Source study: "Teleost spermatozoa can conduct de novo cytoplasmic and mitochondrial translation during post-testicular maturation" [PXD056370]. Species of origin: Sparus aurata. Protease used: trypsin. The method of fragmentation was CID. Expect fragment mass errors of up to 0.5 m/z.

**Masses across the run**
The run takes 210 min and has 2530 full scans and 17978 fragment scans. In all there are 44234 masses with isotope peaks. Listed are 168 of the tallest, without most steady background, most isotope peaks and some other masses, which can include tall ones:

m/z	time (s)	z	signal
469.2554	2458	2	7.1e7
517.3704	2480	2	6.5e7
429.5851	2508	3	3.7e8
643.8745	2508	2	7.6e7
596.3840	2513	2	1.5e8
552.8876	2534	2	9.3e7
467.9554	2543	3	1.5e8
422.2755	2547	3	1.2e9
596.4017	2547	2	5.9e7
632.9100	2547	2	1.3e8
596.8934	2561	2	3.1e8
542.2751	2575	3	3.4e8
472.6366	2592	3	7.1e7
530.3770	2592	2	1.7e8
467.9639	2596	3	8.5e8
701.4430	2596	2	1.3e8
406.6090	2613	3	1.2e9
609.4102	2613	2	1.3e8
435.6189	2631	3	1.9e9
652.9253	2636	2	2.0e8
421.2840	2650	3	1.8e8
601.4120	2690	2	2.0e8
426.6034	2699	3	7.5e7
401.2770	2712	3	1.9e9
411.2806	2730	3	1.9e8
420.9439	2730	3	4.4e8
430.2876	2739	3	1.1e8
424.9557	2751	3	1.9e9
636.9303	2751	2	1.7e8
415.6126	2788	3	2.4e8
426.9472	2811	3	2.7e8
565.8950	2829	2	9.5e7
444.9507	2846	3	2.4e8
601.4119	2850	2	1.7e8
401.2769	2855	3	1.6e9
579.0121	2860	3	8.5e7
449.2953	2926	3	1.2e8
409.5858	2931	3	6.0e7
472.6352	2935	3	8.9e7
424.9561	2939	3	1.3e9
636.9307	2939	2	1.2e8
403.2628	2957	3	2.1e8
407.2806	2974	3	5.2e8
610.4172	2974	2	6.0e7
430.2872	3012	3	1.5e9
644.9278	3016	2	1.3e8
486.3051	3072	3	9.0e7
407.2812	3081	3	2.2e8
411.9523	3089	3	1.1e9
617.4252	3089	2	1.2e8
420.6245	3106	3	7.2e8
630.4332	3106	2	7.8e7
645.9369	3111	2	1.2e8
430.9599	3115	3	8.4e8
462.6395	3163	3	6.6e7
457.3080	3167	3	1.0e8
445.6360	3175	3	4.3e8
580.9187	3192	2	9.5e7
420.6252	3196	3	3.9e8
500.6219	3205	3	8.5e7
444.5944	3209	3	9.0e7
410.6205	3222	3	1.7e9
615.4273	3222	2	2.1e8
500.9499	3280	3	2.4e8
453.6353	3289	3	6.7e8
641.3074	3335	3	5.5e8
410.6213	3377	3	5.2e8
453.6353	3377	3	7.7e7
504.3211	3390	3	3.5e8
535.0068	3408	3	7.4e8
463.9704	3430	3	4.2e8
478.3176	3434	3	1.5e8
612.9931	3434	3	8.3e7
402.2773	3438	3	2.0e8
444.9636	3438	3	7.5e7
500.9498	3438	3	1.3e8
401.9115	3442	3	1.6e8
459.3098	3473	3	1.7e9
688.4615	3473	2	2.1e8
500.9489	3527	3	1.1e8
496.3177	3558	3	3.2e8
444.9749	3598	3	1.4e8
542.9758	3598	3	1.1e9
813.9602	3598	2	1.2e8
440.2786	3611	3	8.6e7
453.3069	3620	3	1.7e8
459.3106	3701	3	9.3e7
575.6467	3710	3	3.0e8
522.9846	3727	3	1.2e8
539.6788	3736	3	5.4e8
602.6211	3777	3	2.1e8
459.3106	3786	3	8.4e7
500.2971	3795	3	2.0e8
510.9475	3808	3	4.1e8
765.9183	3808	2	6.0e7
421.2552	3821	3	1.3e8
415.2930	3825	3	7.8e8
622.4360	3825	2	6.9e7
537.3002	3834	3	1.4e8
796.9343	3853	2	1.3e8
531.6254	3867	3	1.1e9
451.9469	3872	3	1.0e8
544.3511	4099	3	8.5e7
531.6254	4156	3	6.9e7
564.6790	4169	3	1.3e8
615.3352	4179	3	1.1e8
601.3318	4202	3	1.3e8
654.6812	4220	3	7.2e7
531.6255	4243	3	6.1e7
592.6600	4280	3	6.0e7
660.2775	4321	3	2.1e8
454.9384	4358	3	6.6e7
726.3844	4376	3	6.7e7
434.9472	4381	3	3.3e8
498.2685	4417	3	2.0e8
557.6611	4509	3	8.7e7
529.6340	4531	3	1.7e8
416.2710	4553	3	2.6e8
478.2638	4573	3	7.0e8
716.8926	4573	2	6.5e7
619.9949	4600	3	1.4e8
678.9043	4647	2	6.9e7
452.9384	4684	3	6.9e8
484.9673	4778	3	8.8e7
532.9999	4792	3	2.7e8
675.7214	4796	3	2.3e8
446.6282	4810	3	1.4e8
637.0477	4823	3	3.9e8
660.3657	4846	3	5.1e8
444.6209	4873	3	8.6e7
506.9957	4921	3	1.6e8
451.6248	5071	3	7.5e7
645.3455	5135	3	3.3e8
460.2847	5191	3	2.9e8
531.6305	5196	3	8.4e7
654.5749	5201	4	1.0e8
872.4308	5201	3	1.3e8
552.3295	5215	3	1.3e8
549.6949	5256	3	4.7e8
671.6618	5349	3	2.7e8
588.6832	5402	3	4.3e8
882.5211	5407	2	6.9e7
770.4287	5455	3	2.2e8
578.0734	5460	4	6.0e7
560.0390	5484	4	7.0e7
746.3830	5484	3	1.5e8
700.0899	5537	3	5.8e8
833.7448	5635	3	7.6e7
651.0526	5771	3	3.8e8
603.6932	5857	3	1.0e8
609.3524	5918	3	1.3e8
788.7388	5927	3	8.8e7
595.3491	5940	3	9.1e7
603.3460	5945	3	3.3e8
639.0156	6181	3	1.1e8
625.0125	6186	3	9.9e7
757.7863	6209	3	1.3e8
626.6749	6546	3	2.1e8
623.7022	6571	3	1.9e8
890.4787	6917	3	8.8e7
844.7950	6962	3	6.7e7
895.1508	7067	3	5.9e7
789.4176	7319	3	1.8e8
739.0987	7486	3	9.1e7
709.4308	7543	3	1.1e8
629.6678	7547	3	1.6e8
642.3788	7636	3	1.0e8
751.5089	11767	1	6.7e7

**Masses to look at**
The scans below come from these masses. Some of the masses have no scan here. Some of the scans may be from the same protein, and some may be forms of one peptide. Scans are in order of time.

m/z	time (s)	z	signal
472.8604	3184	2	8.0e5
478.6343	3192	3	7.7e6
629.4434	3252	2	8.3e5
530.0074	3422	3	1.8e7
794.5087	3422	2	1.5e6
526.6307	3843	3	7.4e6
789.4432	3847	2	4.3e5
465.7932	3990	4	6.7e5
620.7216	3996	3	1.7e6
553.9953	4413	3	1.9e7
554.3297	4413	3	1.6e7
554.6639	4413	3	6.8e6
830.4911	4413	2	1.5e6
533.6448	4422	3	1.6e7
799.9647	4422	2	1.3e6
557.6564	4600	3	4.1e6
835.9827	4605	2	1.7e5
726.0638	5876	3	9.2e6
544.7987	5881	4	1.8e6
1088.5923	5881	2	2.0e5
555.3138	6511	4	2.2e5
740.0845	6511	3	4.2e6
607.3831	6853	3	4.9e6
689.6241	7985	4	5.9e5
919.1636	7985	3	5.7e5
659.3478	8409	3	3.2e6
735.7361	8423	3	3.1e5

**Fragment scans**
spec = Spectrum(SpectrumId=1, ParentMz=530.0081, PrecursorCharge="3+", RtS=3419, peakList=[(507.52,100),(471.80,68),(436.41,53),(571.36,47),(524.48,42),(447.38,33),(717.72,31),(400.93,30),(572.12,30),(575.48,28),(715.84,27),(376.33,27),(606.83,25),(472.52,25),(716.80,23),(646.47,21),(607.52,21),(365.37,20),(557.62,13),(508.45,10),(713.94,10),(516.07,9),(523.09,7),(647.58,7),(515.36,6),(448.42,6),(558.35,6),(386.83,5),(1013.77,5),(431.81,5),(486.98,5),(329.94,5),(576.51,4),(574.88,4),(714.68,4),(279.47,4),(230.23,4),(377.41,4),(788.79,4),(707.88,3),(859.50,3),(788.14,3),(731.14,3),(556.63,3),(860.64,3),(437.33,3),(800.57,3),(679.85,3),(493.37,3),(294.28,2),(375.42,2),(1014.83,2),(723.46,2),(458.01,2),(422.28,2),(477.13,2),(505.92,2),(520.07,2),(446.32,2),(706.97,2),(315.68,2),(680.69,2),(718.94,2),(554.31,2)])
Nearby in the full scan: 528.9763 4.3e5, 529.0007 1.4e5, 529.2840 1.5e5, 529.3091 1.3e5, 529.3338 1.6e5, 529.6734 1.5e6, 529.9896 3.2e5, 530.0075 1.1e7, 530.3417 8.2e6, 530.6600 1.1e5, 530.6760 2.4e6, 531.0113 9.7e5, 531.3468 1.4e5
Assignments:
y1 +K[TMT6plex]	376.33
y2 +A	447.38
y3 +Q	575.48
y4 +A	646.47
y7 +AAA	859.50
b1(2+) +[TMT6plex]-K[TMT6plex]	294.28
b3(2+) +AA	365.37
b4 +A	800.57
b4(2+)	400.93
b5(2+) +A	436.41
b6(2+) +A	471.80
b7 +A	1013.77
b7(2+)	507.52
b8(2+) +Q	571.36
b9(2+) +A	606.83
y3-NH3	558.35
y1 M+1	377.41
y2 M+1	448.42
y3 M+1	576.51
y4 M+1	647.58
b7 M+1	1014.83
Best match: [TMT6plex]-K[TMT6plex]AAAAAAQAK[TMT6plex]
Assignment confidence: very high, 99%

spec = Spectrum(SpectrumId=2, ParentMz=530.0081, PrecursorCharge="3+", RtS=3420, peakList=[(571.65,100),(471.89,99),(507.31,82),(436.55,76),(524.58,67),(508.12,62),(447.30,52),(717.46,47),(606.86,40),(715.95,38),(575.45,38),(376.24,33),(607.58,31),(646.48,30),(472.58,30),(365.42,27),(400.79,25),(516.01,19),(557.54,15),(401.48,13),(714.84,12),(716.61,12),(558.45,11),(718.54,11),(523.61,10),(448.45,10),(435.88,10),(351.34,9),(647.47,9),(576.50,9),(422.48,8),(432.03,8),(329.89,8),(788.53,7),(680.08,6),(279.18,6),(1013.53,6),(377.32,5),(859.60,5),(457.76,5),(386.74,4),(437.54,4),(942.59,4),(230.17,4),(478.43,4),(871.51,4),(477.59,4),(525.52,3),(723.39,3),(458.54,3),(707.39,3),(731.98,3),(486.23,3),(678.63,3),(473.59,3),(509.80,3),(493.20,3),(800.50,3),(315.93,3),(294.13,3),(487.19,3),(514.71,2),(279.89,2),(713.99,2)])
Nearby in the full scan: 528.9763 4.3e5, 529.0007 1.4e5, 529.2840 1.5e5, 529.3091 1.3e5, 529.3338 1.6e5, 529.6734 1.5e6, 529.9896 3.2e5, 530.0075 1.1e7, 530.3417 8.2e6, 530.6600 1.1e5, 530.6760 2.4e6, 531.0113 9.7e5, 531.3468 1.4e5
The same precursor as scan 1 and at about the same time. The peaks in common include that scan's b7(2+), b8(2+), b9(2+), y1, y2, y3, y4 and y7.
Assignments:
y1 +K[TMT6plex]	376.24
y2 +A	447.30
y3 +Q	575.45
y4 +A	646.48
y5 +A	717.46
y6 +A	788.53
y7 +A	859.60
b2(2+) +[TMT6plex]-K[TMT6plex]A	329.89
b3(2+) +A	365.42
b4 +A	800.50
b4(2+)	400.79
b5 +A	871.51
b5(2+)	436.55
b6 +A	942.59
b6(2+)	471.89
b7 +A	1013.53
b7(2+)	507.31
b8(2+) +Q	571.65
b9(2+) +A	606.86
y1 M+1	377.32
y2 M+1	448.45
y3 M+1	576.50
y4 M+1	647.47
y5 M+1	718.54
Best match: [TMT6plex]-K[TMT6plex]AAAAAAQAK[TMT6plex]
Assignment confidence: very high, 99%

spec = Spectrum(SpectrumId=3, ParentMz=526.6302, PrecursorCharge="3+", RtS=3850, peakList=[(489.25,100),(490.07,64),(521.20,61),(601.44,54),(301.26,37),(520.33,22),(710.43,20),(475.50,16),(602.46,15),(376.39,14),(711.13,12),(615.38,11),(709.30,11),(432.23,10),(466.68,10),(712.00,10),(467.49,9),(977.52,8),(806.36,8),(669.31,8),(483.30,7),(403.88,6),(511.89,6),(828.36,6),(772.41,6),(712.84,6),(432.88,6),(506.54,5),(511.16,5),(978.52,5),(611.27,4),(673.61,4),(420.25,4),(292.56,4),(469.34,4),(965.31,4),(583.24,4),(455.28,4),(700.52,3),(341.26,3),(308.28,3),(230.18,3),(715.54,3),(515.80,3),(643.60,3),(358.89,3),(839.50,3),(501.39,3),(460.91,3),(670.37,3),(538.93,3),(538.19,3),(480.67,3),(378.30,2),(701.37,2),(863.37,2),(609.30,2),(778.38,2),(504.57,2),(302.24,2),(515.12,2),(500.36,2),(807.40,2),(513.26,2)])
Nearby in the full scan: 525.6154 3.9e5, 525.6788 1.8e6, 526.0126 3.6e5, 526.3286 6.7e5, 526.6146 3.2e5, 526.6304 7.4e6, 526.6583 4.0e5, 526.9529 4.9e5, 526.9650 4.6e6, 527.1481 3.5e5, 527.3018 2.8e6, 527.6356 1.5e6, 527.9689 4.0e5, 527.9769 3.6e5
Assignments:
y1 +K[TMT6plex]	376.39
y3 +PQ	601.44
y3(2+)	301.26
y4 +N	715.54
y5 +G	772.41
y6(2+) +H	455.28
b3 +[TMT6plex]-YIY	669.31
b4 +H	806.36
b4(2+)	403.88
b5 +G	863.37
b5(2+)	432.23
b6 +N	977.52
b6(2+)	489.25
y3 M+1	602.46
b3 M+1	670.37
b4 M+1	807.40
b6 M+1	978.52
Best match: [TMT6plex]-YIYHGNPQK[TMT6plex]
Assignment confidence: very high, 99%

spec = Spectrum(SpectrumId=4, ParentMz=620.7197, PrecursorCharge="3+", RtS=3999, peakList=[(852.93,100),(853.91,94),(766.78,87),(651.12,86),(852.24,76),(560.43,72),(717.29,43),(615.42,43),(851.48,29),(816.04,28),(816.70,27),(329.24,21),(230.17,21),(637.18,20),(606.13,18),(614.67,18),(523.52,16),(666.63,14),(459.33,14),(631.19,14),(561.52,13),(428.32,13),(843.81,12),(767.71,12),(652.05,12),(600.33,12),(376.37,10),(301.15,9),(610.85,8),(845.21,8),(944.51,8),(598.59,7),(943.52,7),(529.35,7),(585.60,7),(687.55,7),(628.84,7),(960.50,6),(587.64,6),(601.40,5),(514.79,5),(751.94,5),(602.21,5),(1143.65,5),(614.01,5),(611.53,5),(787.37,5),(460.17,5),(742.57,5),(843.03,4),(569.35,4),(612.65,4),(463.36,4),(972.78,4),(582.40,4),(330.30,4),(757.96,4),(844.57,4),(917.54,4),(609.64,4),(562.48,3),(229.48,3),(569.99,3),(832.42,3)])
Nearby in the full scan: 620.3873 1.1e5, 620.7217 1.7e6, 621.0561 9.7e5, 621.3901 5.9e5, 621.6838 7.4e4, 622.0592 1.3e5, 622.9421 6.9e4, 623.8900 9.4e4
Assignments:
y1 +K[TMT6plex]	376.37
y2 +S	463.36
y3 +P	560.43
y4 +K[TMT6plex]	917.54
y4(2+)	459.33
y5(2+) +Q	523.52
y6(2+) +Q	587.64
y7(2+) +S	631.19
y8(2+) +A	666.63
y9(2+) +T	717.29
y10(2+) +V	766.78
b1 +[TMT6plex]-V	329.24
b2 +V	428.32
b3 +T	529.35
b4 +A	600.33
b5 +S	687.55
b7 +QQ	943.52
b8(2+) +K[TMT6plex]	651.12
b4-H2O	582.40
a1 or b4(2+)	301.15
y3 M+1	561.52
b4 M+1	601.40
Best match: [TMT6plex]-VVTASQQK[TMT6plex]PSK[TMT6plex]
Assignment confidence: very high, 99%

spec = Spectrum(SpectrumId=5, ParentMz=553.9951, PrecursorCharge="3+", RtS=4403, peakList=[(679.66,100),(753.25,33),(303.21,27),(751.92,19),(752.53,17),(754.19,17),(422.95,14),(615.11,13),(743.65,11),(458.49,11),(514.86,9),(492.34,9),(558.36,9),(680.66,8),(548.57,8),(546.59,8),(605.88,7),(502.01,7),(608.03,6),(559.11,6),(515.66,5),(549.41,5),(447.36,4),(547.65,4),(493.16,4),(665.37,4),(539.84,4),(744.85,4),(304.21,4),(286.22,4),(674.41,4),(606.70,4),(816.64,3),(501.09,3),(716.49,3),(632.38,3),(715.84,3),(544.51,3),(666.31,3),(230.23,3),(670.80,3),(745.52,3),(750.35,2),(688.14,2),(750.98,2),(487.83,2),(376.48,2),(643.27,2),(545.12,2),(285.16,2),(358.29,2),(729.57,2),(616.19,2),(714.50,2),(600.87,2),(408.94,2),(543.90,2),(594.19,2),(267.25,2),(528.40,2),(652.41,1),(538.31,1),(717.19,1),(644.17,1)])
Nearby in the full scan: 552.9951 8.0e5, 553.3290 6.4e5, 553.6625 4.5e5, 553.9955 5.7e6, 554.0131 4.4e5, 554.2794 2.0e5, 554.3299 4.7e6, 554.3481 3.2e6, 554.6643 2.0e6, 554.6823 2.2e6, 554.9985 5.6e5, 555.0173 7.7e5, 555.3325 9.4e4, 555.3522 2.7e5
Assignments:
y2 +QR	303.21
y5 +SLE	632.38
y6 +L	745.52
b3(2+) +[TMT6plex]-K[TMT6plex]QE	422.95
b4(2+) +A	458.49
b5(2+) +L	514.86
b6(2+) +S	558.36
b7(2+) +L	615.11
b8(2+) +E	679.66
b9(2+) +Q	743.65
Best match: [TMT6plex]-K[TMT6plex]QEALSLEQR
Assignment confidence: very high, 99%

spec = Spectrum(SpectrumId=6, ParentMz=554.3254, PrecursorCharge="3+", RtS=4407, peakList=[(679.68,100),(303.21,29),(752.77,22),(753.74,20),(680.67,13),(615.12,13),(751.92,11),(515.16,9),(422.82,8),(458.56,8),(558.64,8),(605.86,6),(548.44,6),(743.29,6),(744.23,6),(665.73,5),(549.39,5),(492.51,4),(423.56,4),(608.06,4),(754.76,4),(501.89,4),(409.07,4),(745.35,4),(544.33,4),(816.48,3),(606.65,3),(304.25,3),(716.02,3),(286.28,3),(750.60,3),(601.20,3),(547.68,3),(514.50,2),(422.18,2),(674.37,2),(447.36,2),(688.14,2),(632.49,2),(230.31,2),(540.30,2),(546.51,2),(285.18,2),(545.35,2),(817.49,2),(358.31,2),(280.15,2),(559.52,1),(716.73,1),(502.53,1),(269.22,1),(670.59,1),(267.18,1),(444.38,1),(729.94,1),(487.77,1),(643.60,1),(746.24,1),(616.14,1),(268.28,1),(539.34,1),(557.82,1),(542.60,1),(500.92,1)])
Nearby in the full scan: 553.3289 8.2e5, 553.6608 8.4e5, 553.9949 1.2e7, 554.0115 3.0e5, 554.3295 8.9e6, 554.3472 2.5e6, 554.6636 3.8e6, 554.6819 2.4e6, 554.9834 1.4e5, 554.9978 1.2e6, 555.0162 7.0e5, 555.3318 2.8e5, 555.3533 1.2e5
Relative to scan 5, this peptide measures about 0.99 Da heavier. The peaks in common include that scan's b5(2+), b8(2+) and y2.
Assignments:
y2 +QR	303.21
y7	816.48
b5(2+)	515.16
b8(2+) +SLE	679.68
Best match: [TMT6plex]-K[TMT6plex]Q[Deamidated]EALSLEQR
Assignment confidence: low, 60%
Competing matches: [TMT6plex]-K[TMT6plex]QEALSLEQR at M+1 [very low, 20%]; [TMT6plex]-K[TMT6plex]QEALSLEQ[Deamidated]R [very low, 5%]

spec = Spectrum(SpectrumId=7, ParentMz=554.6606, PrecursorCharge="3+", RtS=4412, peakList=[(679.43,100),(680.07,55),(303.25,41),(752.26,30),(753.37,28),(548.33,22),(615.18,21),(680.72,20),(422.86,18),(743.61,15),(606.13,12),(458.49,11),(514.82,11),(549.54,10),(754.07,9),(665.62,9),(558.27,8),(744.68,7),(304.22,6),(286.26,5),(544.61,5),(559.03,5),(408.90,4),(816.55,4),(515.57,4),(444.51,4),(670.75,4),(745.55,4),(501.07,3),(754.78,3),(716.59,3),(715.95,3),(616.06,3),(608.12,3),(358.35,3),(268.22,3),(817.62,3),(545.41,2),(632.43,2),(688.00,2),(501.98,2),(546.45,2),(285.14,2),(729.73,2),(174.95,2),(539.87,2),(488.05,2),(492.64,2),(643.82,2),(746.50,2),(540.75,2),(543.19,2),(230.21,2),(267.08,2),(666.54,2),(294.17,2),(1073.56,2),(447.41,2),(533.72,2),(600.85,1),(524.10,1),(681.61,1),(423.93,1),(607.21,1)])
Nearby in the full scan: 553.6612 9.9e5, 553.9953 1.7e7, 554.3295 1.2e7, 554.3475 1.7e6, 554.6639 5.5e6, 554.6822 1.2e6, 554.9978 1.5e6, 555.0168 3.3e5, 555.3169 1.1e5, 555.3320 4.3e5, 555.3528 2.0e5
Assignments:
y2 +QR	303.25
y5 +SLE	632.43
y7(2+) +AL	408.90
y9 +QE	1073.56
b2(2+) +[TMT6plex]-K[TMT6plex]Q	358.35
b3(2+) +E	422.86
b4(2+) +A	458.49
b5(2+) +L	514.82
b6(2+) +S	558.27
b7(2+) +L	615.18
b8(2+) +E	679.43
b9(2+) +Q	743.61
y2-H2O	285.14
b7-H2O(2+)	606.13
p-H2O(3+)	548.33
Best match: [TMT6plex]-K[TMT6plex]QEALSLEQR at M+2
Assignment confidence: high, 85%

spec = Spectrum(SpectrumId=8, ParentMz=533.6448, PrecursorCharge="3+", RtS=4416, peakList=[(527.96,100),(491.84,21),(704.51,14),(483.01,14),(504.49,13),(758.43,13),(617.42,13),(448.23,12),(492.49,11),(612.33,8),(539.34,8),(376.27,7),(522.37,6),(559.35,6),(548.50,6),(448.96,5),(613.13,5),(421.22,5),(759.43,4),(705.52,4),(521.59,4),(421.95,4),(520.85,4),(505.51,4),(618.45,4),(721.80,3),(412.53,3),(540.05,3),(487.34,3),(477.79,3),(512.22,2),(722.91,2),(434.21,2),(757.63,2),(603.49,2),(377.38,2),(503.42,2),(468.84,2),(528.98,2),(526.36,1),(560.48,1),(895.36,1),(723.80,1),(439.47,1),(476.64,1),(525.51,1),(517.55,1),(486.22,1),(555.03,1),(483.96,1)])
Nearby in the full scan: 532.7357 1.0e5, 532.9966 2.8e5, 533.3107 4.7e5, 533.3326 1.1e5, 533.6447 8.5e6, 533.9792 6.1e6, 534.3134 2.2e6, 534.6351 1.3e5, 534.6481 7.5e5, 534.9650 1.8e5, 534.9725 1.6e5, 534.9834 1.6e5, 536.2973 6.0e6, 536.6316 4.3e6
Assignments:
y1 +K[TMT6plex]	376.27
y2 +Q	504.49
y3 +L	617.42
y4 +S	704.51
y5(2+) +H	421.22
y7(2+) +AQ	520.85
b3 +[TMT6plex]-LSE	559.35
b5 +AQ	758.43
b6(2+) +H	448.23
b7(2+) +S	491.84
b8(2+) +L	548.50
y2-NH3	487.34
b7-H2O(2+)	483.01
p-H2O(3+)	527.96
y1 M+1	377.38
y2 M+1	505.51
b3 M+1	560.48
y3 M+1	618.45
y4 M+1	705.52
b5 M+1	759.43
Best match: [TMT6plex]-LSEAQHSLQK[TMT6plex]
Assignment confidence: very high, 99%

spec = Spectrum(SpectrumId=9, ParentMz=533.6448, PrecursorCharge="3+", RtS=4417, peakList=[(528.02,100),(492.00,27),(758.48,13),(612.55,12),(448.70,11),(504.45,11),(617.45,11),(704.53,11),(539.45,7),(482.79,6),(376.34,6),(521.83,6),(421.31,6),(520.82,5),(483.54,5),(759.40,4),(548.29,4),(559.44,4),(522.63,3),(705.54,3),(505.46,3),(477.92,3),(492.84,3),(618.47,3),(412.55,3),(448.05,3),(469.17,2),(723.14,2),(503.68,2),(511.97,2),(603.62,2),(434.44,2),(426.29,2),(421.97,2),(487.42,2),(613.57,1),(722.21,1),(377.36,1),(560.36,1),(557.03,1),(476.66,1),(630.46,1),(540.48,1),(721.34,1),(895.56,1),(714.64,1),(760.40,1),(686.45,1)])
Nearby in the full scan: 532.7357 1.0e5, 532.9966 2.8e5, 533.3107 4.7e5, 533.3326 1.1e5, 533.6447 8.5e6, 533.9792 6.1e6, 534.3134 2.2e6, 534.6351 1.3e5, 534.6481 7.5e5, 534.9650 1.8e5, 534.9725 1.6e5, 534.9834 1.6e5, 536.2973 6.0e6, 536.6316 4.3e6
Same precursor as scan 8 and at about the same time. Recurring here: that scan's b7(2+), b8(2+), y1, y2, y3, y4, y5(2+) and y7(2+).
Assignments:
y1 +K[TMT6plex]	376.34
y2 +Q	504.45
y3 +L	617.45
y4 +S	704.53
y5(2+) +H	421.31
y7(2+) +AQ	520.82
b3 +[TMT6plex]-LSE	559.44
b5 +AQ	758.48
b6 +H	895.56
b6(2+)	448.70
b7(2+) +S	492.00
b8(2+) +L	548.29
b9(2+) +Q	612.55
p-H2O(3+)	528.02
y1 M+1	377.36
y2 M+1	505.46
b3 M+1	560.36
y3 M+1	618.47
y4 M+1	705.54
b5 M+1	759.40
Best match: [TMT6plex]-LSEAQHSLQK[TMT6plex]
Assignment confidence: very high, 99%

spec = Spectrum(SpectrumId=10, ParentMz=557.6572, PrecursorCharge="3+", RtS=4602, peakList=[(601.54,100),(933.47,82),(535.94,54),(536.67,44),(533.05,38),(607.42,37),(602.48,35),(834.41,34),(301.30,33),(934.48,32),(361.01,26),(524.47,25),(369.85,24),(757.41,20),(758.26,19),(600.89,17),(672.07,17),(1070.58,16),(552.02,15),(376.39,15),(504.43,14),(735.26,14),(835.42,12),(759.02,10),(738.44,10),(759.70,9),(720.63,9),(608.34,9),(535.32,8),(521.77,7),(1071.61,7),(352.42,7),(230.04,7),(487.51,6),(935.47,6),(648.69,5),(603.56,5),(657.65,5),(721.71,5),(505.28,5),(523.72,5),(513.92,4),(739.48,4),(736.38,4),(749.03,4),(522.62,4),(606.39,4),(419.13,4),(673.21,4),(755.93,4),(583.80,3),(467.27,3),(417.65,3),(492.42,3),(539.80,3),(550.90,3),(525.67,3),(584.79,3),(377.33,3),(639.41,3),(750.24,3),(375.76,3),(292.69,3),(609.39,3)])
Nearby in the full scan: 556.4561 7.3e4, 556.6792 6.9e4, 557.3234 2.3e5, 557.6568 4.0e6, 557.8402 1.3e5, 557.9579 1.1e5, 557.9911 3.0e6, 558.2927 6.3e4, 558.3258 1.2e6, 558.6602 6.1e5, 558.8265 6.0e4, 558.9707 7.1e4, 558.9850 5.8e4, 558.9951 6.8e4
Assignments:
y1 +K[TMT6plex]	376.39
y2 +Q	504.43
y3 +P	601.54
y4 +H	738.44
y4(2+)	369.85
y7(2+) +QVV	533.05
y9(2+) +YD	672.07
b2 +[TMT6plex]-VY	492.42
b3 +D	607.42
b4 +Q	735.26
b5 +V	834.41
b6 +V	933.47
b6(2+)	467.27
b7 +H	1070.58
b7(2+)	535.94
a1	301.30
p-H2O(3+)	552.02
y1 M+1	377.33
y2 M+1	505.28
y3 M+1	602.48
b3 M+1	608.34
b4 M+1	736.38
y4 M+1	739.48
b5 M+1	835.42
b6 M+1	934.48
b7 M+1	1071.61
Best match: [TMT6plex]-VYDQVVHPQK[TMT6plex]
Assignment confidence: very high, 99%

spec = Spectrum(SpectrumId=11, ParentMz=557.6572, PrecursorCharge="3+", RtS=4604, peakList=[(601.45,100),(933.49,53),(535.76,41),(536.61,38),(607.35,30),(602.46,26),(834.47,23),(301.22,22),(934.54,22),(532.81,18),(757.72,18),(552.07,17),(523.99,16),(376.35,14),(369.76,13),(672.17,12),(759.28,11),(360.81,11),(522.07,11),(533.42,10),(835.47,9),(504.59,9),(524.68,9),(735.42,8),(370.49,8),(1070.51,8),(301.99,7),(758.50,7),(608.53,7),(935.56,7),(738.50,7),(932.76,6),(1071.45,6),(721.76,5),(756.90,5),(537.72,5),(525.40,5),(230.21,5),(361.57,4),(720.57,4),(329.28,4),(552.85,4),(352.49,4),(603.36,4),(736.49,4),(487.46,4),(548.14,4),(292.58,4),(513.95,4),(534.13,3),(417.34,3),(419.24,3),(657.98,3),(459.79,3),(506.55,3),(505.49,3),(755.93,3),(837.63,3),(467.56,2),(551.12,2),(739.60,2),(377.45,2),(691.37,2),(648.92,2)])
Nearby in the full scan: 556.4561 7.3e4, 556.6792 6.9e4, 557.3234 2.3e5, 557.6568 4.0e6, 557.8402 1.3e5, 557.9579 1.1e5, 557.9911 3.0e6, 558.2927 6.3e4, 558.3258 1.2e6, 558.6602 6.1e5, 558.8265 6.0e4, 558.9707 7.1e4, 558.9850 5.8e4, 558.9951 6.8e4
Same precursor as scan 10 and at about the same time. Shared peaks include that scan's b6, b7(2+), y1, y3, y4, y4(2+), y7(2+) and y9(2+).
Assignments:
y1 +K[TMT6plex]	376.35
y3 +PQ	601.45
y4 +H	738.50
y4(2+)	369.76
y5 +V	837.63
y5(2+)	419.24
y7(2+) +QV	532.81
y9(2+) +YD	672.17
b1 +[TMT6plex]-V	329.28
b3 +YD	607.35
b4 +Q	735.42
b5 +V	834.47
b6 +V	933.49
b7(2+) +H	535.76
a1 or y3(2+)	301.22
p-H2O(3+)	552.07
y1 M+1	377.45
y3 M+1	602.46
b3 M+1	608.53
b4 M+1	736.49
y4 M+1	739.60
b5 M+1	835.47
b6 M+1	934.54
Best match: [TMT6plex]-VYDQVVHPQK[TMT6plex]
Assignment confidence: very high, 99%

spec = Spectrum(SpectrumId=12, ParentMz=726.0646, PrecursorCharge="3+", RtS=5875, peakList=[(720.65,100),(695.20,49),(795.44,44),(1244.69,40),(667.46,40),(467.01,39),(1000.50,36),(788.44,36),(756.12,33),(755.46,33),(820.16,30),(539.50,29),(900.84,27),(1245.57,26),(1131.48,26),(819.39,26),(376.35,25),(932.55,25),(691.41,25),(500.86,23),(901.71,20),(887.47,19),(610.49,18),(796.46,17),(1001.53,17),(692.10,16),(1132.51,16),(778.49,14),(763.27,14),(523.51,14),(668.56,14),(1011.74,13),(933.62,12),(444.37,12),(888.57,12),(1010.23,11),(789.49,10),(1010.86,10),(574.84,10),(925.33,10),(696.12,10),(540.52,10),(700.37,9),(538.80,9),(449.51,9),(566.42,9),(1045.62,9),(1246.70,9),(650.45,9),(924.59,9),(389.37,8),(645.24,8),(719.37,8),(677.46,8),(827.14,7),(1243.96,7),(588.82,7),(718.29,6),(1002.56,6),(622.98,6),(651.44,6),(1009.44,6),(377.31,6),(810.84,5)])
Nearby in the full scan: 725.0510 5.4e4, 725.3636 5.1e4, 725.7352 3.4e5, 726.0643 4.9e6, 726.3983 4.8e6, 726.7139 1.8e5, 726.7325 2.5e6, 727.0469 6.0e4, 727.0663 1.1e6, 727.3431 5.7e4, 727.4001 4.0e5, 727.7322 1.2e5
Assignments:
y1 +K[TMT6plex]	376.35
y2 +Y	539.50
y3 +Q	667.46
y4 +Q	795.44
y5 +H	932.55
y5(2+)	467.01
y6 +L	1045.62
y6(2+)	523.51
y7(2+) +M	588.82
y9(2+) +VL	695.20
y13(2+)	924.59
b5	788.44
b6 +V	887.47
b7 +L	1000.50
b7(2+)	500.86
b8(2+) +M	566.42
b9 +L	1244.69
b9(2+)	622.98
b10(2+) +H	691.41
b11(2+) +Q	755.46
b12(2+) +Q	819.39
b13(2+) +Y	900.84
y4-NH3	778.49
y1 M+1	377.31
y2 M+1	540.52
y3 M+1	668.56
b5 M+1	789.49
y4 M+1	796.46
b6 M+1	888.57
y5 M+1	933.62
b7 M+1	1001.53
b9 M+1	1245.57
Best match: [TMT6plex]-VSQEDVLMLHQQYK[TMT6plex]
Assignment confidence: very high, 99%

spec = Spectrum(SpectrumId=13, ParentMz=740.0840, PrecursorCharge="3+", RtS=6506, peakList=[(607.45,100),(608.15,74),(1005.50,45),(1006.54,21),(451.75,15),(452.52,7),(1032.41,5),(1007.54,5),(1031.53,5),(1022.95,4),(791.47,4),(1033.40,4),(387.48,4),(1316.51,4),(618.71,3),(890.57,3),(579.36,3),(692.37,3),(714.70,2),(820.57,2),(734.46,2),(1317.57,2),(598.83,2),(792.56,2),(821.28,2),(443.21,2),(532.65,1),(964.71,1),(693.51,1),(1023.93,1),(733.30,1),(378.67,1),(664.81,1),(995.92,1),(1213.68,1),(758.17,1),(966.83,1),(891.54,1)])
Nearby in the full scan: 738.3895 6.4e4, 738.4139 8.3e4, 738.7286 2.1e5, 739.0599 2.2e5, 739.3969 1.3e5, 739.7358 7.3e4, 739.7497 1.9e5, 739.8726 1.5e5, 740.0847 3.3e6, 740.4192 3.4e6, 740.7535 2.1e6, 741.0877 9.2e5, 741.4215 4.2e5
Assignments:
y4(2+)	387.48
y5(2+) +E	451.75
y8 +PVD	1213.68
y8(2+)	607.45
y12(2+)	820.57
b3 +[TMT6plex]-GYE	579.36
b4 +L	692.37
b5 +V	791.47
b6 +V	890.57
b7 +D	1005.50
b10 +PVD	1316.51
b14(2+)	1022.95
b4 M+1	693.51
b5 M+1	792.56
b6 M+1	891.54
b7 M+1	1006.54
b10 M+1	1317.57
Best match: [TMT6plex]-GYELVVDPVDEQLK[TMT6plex]R
Assignment confidence: very high, 99%

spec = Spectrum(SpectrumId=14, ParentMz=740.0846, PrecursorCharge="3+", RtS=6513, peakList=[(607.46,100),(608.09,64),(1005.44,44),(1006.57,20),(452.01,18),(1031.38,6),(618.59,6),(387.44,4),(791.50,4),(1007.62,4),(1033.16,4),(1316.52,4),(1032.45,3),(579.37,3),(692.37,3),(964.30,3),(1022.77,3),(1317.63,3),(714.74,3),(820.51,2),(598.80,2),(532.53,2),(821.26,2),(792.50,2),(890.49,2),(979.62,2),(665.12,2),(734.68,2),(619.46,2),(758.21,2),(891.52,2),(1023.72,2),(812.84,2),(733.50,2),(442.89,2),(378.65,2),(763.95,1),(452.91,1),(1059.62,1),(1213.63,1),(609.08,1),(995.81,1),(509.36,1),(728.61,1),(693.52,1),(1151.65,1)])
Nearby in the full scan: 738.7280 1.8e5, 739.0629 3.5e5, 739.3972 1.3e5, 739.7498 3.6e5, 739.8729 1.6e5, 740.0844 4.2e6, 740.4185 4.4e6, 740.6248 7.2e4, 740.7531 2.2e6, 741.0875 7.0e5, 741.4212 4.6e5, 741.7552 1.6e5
Same precursor as scan 13 and at about the same time. Recurring here: that scan's b6, b7, b10, b14(2+), y4(2+), y5(2+), y8(2+) and y12(2+).
Assignments:
y2 +K[TMT6plex]R	532.53
y4(2+) +QL	387.44
y5(2+) +E	452.01
y8(2+) +PVD	607.46
y12(2+)	820.51
b3 +[TMT6plex]-GYE	579.37
b4 +L	692.37
b5 +V	791.50
b6 +V	890.49
b7 +D	1005.44
b10 +PVD	1316.52
b14(2+)	1022.77
b4 M+1	693.52
b5 M+1	792.50
b7 M+1	1006.57
b10 M+1	1317.63
Best match: [TMT6plex]-GYELVVDPVDEQLK[TMT6plex]R
Assignment confidence: very high, 99%

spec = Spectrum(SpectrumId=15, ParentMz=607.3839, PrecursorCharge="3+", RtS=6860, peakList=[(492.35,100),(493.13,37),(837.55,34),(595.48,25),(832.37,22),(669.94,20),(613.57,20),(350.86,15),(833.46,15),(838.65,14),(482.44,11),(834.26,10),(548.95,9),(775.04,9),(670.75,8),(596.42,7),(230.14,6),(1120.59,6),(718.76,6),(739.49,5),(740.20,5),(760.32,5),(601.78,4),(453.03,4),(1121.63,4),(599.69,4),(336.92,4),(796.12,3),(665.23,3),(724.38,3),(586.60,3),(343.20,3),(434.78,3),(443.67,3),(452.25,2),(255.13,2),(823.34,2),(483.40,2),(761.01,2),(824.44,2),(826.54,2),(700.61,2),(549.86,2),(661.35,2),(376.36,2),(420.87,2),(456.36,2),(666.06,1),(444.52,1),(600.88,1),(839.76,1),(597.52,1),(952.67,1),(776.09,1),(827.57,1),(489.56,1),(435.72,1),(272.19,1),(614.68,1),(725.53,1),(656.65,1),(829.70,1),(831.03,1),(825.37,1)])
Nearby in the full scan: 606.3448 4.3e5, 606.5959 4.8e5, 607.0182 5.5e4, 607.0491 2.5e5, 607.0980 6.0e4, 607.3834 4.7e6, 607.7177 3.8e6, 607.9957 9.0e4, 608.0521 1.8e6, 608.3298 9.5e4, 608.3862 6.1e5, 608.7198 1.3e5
Assignments:
y4	482.44
y5 +I	595.48
y6 +E	724.38
y7 +L	837.55
y10 +PAD	1120.59
y11(2+) +K[TMT6plex]	739.49
b1 +[TMT6plex]-L	343.20
b2 +K[TMT6plex]	700.61
b2(2+)	350.86
b5(2+) +PAD	492.35
b6(2+) +L	548.95
b7(2+) +E	613.57
b8(2+) +I	669.94
b9(2+) +P	718.76
b10(2+) +I	775.04
y2-NH3	255.13
y4 M+1	483.40
y5 M+1	596.42
y6 M+1	725.53
y7 M+1	838.65
y10 M+1	1121.63
Best match: [TMT6plex]-LK[TMT6plex]PADLEIPIPR
Assignment confidence: very high, 99%

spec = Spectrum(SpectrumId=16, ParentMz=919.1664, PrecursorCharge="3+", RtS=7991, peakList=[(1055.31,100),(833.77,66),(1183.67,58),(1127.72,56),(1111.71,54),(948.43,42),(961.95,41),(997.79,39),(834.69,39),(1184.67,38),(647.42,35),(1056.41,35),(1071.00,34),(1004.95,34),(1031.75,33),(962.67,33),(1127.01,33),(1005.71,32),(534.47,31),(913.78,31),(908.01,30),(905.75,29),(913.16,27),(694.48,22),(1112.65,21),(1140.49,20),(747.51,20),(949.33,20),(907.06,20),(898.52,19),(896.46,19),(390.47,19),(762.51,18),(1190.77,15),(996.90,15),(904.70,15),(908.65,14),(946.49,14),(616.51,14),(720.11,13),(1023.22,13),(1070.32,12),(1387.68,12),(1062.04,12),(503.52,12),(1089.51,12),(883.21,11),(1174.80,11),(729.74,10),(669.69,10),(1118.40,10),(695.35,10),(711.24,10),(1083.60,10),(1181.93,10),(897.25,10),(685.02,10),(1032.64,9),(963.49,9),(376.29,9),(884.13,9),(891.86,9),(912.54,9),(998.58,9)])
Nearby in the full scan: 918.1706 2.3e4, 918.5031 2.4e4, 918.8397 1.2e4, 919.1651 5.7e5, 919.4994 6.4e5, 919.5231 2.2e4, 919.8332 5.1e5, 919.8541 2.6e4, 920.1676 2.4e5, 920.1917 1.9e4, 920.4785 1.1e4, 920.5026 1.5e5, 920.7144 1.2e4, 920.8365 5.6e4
Assignments:
y1 +K[TMT6plex]	376.29
y3 +GT	534.47
y4 +I	647.42
y5 +D	762.51
y6 +A	833.77
y7 +L	946.49
y8 +H	1083.60
y11(2+) +ALT	685.02
y15(2+)	907.06
b11	1387.68
b11(2+)	694.48
b12(2+) +A	729.74
b15(2+) +LTH	905.75
b16(2+) +L	961.95
b17(2+) +A	997.79
b18(2+) +D	1055.31
b19(2+) +I	1111.71
b20(2+) +G	1140.49
b21(2+) +T	1190.77
b15-H2O(2+)	896.46
p-H2O(3+)	913.16
y6 M+1	834.69
Best match: [TMT6plex]-AQTEGINISEDALTHLADIGTK[TMT6plex]
Assignment confidence: very high, 99%

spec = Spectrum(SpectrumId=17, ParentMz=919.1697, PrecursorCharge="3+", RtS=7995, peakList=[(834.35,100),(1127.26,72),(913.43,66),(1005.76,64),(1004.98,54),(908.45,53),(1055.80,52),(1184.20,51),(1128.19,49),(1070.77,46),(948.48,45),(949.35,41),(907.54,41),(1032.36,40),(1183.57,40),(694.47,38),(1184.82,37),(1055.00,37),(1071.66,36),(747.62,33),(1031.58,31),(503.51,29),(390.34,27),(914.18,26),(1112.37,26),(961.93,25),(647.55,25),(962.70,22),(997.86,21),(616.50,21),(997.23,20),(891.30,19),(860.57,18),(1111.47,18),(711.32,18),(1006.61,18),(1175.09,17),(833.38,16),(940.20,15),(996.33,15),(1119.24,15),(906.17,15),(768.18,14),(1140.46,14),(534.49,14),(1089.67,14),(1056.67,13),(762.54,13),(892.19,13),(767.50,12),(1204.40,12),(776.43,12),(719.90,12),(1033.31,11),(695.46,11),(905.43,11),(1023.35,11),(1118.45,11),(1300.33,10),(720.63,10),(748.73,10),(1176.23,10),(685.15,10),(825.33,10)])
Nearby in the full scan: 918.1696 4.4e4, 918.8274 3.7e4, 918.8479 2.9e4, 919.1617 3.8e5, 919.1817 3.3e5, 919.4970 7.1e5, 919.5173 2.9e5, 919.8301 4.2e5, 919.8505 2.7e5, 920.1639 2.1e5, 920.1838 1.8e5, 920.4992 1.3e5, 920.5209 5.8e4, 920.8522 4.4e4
Same precursor as scan 16 and at about the same time. Shared peaks include that scan's b18(2+), b19(2+), b20(2+), y3, y4, y5, y6 and y11(2+).
Assignments:
y3 +GTK[TMT6plex]	534.49
y4 +I	647.55
y5 +D	762.54
y6 +A	833.38
y11(2+)	685.15
b11(2+)	694.47
b15(2+)	905.43
b16(2+) +L	961.93
b17(2+) +A	997.86
b18(2+) +D	1055.00
b19(2+) +I	1111.47
b20(2+) +G	1140.46
p-H2O(3+)	913.43
Best match: [TMT6plex]-AQTEGINISEDALTHLADIGTK[TMT6plex]
Assignment confidence: high, 90%

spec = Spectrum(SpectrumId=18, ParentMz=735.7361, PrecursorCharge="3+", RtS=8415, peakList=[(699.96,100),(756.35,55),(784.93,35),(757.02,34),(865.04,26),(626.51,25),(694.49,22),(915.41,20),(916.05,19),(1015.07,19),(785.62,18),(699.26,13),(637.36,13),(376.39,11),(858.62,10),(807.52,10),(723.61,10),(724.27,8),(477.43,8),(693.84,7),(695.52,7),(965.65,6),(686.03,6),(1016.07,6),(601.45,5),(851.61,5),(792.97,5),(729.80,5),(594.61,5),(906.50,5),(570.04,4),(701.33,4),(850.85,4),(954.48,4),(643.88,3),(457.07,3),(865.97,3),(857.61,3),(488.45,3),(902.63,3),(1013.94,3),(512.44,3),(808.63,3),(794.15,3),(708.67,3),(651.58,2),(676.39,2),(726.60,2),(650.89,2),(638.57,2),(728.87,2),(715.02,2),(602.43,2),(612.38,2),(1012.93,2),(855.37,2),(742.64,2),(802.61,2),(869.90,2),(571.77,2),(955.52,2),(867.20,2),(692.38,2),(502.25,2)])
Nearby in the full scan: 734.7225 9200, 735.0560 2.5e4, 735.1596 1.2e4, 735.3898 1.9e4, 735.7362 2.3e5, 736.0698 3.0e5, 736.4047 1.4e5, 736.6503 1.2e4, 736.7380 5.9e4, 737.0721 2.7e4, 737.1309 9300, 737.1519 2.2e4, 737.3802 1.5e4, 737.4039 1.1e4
Assignments:
y1 +K[TMT6plex]	376.39
y2 +T	477.43
y3 +C[Carbamidomethyl]	637.36
y4 +G	694.49
y5 +L	807.52
b7(2+)	512.44
b8(2+) +D	570.04
b9(2+) +L	626.51
b10(2+) +F	699.96
b11(2+) +L	756.35
b12(2+) +G	784.93
b13(2+) +C[Carbamidomethyl]	865.04
b14(2+) +T	915.41
y4 M+1	695.52
y5 M+1	808.63
Best match: [TMT6plex]-DLHLSLDDLFLGC[Carbamidomethyl]TK[TMT6plex]
Assignment confidence: very high, 99%

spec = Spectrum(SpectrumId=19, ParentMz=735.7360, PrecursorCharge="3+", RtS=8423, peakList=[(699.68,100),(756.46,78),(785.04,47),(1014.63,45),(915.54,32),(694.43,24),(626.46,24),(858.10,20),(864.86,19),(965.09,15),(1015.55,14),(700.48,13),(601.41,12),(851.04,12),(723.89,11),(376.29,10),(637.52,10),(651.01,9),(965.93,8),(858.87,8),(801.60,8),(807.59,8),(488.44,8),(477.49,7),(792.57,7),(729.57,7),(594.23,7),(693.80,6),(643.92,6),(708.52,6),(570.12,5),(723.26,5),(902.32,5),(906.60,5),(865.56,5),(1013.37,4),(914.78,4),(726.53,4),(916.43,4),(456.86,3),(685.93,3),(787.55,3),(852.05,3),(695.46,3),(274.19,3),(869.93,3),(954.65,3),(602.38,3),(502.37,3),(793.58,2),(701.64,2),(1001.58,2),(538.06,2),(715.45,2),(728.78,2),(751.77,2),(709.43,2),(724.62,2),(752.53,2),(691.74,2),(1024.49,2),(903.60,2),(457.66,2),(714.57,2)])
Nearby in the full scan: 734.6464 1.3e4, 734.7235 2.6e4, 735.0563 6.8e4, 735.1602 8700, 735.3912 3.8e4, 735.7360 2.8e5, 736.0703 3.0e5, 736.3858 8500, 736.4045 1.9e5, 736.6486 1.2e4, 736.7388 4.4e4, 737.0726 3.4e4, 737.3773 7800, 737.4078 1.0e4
Same precursor as scan 18 and at about the same time. The peaks in common include that scan's b12(2+), b13(2+), b14(2+), y1, y2, y3, y4 and y5.
Assignments:
y1 +K[TMT6plex]	376.29
y2 +T	477.49
y3 +C[Carbamidomethyl]	637.52
y4 +G	694.43
y5 +L	807.59
y6 +F	954.65
b4	708.52
b8(2+)	570.12
b9(2+) +L	626.46
b10(2+) +F	699.68
b11(2+) +L	756.46
b12(2+) +G	785.04
b13(2+) +C[Carbamidomethyl]	864.86
b14(2+) +T	915.54
y4 M+1	695.46
b4 M+1	709.43
Best match: [TMT6plex]-DLHLSLDDLFLGC[Carbamidomethyl]TK[TMT6plex]
Assignment confidence: very high, 99%

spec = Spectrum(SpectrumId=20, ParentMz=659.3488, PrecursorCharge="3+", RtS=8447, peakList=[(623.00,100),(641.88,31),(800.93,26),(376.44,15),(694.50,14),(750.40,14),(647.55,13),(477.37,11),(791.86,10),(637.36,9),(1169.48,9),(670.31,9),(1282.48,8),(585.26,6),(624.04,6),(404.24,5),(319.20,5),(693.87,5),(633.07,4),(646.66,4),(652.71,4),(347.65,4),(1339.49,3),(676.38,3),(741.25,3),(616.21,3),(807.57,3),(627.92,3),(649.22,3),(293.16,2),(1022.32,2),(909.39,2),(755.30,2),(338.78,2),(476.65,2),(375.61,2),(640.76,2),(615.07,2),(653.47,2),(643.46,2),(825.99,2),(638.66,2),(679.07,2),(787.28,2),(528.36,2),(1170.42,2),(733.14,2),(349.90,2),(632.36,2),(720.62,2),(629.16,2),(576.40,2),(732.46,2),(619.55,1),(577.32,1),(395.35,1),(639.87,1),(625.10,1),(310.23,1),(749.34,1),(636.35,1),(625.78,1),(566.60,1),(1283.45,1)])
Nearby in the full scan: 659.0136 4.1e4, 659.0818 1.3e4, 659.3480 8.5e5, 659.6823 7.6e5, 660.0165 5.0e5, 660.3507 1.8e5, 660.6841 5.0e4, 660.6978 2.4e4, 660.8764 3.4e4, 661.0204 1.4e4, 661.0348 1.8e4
Relative to scan 19, the neutral mass is about 229.16 Da lighter. Shared peaks include scan 19's y1, y2, y3, y4 and y5. Moved by the same mass, divided by the ion's charge: scan 19's b10(2+) to 585.26, b11(2+) to 641.88, b12(2+) to 670.31, b13(2+) to 750.40, b14(2+) to 800.93.
Assignments:
y1 +K[TMT6plex]	376.44
y2 +T	477.37
y3 +C[Carbamidomethyl]	637.36
y3(2+)	319.20
y4 +G	694.50
y4(2+)	347.65
y5 +L	807.57
y5(2+)	404.24
y9(2+)	649.22
b8	909.39
b9 +L	1022.32
b10 +F	1169.48
b10(2+)	585.26
b11 +L	1282.48
b11(2+)	641.88
b12(2+) +G	670.31
b13(2+) +C[Carbamidomethyl]	750.40
b14(2+) +T	800.93
y4-H2O	676.38
b14-H2O(2+)	791.86
b10 M+1	1170.42
b11 M+1	1283.45
Best match: DLHLSLDDLFLGC[Carbamidomethyl]TK[TMT6plex]
Assignment confidence: very high, 99%

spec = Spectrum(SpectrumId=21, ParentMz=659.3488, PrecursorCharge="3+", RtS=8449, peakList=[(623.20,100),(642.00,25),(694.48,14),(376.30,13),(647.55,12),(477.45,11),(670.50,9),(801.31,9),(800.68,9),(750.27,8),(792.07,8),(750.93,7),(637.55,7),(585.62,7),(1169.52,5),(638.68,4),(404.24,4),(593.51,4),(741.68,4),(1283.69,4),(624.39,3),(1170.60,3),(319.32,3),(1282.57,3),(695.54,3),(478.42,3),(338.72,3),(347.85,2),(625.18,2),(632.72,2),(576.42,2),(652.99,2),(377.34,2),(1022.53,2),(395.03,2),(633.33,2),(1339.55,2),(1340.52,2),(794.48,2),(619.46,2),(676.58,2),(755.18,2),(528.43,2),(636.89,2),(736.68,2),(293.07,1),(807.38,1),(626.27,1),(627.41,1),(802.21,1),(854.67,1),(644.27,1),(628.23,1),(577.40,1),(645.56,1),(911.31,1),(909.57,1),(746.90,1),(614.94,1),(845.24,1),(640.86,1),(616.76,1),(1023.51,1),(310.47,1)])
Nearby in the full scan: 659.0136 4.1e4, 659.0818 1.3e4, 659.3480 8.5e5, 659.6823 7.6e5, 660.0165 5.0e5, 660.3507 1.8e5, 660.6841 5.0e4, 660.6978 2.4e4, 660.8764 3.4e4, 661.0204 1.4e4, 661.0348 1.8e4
Same precursor as scan 20 and at about the same time. Recurring here: that scan's b14(2+), y1, y2, y3, y3(2+), y4, y4(2+) and y5(2+).
Assignments:
y1 +K[TMT6plex]	376.30
y2 +T	477.45
y3 +C[Carbamidomethyl]	637.55
y3(2+)	319.32
y4 +G	694.48
y4(2+)	347.85
y5(2+) +L	404.24
b9	1022.53
b10 +F	1169.52
b10(2+)	585.62
b11 +L	1282.57
b11(2+)	642.00
b12(2+) +G	670.50
b13(2+) +C[Carbamidomethyl]	750.27
b14(2+) +T	801.31
b10-H2O(2+)	576.42
b14-H2O(2+)	792.07
y1 M+1	377.34
y2 M+1	478.42
y4 M+1	695.54
b9 M+1	1023.51
b10 M+1	1170.60
Best match: DLHLSLDDLFLGC[Carbamidomethyl]TK[TMT6plex]
Assignment confidence: very high, 99%

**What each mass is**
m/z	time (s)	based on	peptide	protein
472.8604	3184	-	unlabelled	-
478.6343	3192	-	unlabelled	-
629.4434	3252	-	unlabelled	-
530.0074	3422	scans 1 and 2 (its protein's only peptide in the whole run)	[TMT6plex]-K[TMT6plex]AAAAAAQAK[TMT6plex]	RPL29 (rests on one peptide)
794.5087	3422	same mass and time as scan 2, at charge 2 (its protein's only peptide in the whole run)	[TMT6plex]-K[TMT6plex]AAAAAAQAK[TMT6plex]	RPL29 (rests on one peptide)
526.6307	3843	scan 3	[TMT6plex]-YIYHGNPQK[TMT6plex]	DNAJB13
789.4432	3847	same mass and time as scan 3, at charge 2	[TMT6plex]-YIYHGNPQK[TMT6plex]	DNAJB13
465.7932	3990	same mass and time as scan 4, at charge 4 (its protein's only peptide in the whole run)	[TMT6plex]-VVTASQQK[TMT6plex]PSK[TMT6plex]	poc5 (rests on one peptide)
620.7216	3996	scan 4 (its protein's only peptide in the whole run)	[TMT6plex]-VVTASQQK[TMT6plex]PSK[TMT6plex]	poc5 (rests on one peptide)
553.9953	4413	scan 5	[TMT6plex]-K[TMT6plex]QEALSLEQR	TEKT2
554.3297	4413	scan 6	[TMT6plex]-K[TMT6plex]Q[Deamidated]EALSLEQR (modification uncertain)	TEKT2
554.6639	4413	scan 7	[TMT6plex]-K[TMT6plex]QEALSLEQR at M+2	TEKT2
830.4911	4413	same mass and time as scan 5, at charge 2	[TMT6plex]-K[TMT6plex]QEALSLEQR	TEKT2
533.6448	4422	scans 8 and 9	[TMT6plex]-LSEAQHSLQK[TMT6plex]	TEKT2
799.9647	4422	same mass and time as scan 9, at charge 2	[TMT6plex]-LSEAQHSLQK[TMT6plex]	TEKT2
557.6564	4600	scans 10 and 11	[TMT6plex]-VYDQVVHPQK[TMT6plex]	IQCA1
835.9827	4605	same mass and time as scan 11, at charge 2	[TMT6plex]-VYDQVVHPQK[TMT6plex]	IQCA1
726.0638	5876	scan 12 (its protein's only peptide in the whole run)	[TMT6plex]-VSQEDVLMLHQQYK[TMT6plex]	PSMB5 (rests on one peptide)
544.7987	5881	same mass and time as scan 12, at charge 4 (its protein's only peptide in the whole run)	[TMT6plex]-VSQEDVLMLHQQYK[TMT6plex]	PSMB5 (rests on one peptide)
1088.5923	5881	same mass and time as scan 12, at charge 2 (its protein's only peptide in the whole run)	[TMT6plex]-VSQEDVLMLHQQYK[TMT6plex]	PSMB5 (rests on one peptide)
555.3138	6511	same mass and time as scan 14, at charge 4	[TMT6plex]-GYELVVDPVDEQLK[TMT6plex]R	TEKT2
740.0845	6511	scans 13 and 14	[TMT6plex]-GYELVVDPVDEQLK[TMT6plex]R	TEKT2
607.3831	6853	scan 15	[TMT6plex]-LK[TMT6plex]PADLEIPIPR	IQCA1
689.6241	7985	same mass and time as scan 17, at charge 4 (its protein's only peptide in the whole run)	[TMT6plex]-AQTEGINISEDALTHLADIGTK[TMT6plex]	RUVBL1 (rests on one peptide)
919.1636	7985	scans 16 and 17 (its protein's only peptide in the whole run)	[TMT6plex]-AQTEGINISEDALTHLADIGTK[TMT6plex]	RUVBL1 (rests on one peptide)
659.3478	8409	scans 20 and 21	DLHLSLDDLFLGC[Carbamidomethyl]TK[TMT6plex]	DNAJB13
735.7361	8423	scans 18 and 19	[TMT6plex]-DLHLSLDDLFLGC[Carbamidomethyl]TK[TMT6plex]	DNAJB13

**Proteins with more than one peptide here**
- Scans 3, 18, 19, 20 and 21: 2 peptides of DnaJ homolog subfamily B member 13 (DNAJB13, A0A671X4B6). These scans cover residues 90-98 and 140-154 of its 313 residues.
- Scans 5, 6, 7, 8, 9, 13 and 14: 3 peptides of Tektin (TEKT2, A0A671Z047). These scans cover residues 125-139, 356-365 and 380-389 of its 430 residues.
- Scans 10, 11 and 15: 2 peptides of Zgc:153738 (IQCA1, A0A671YWD1). These scans cover residues 57-66 and 108-119 of its 772 residues.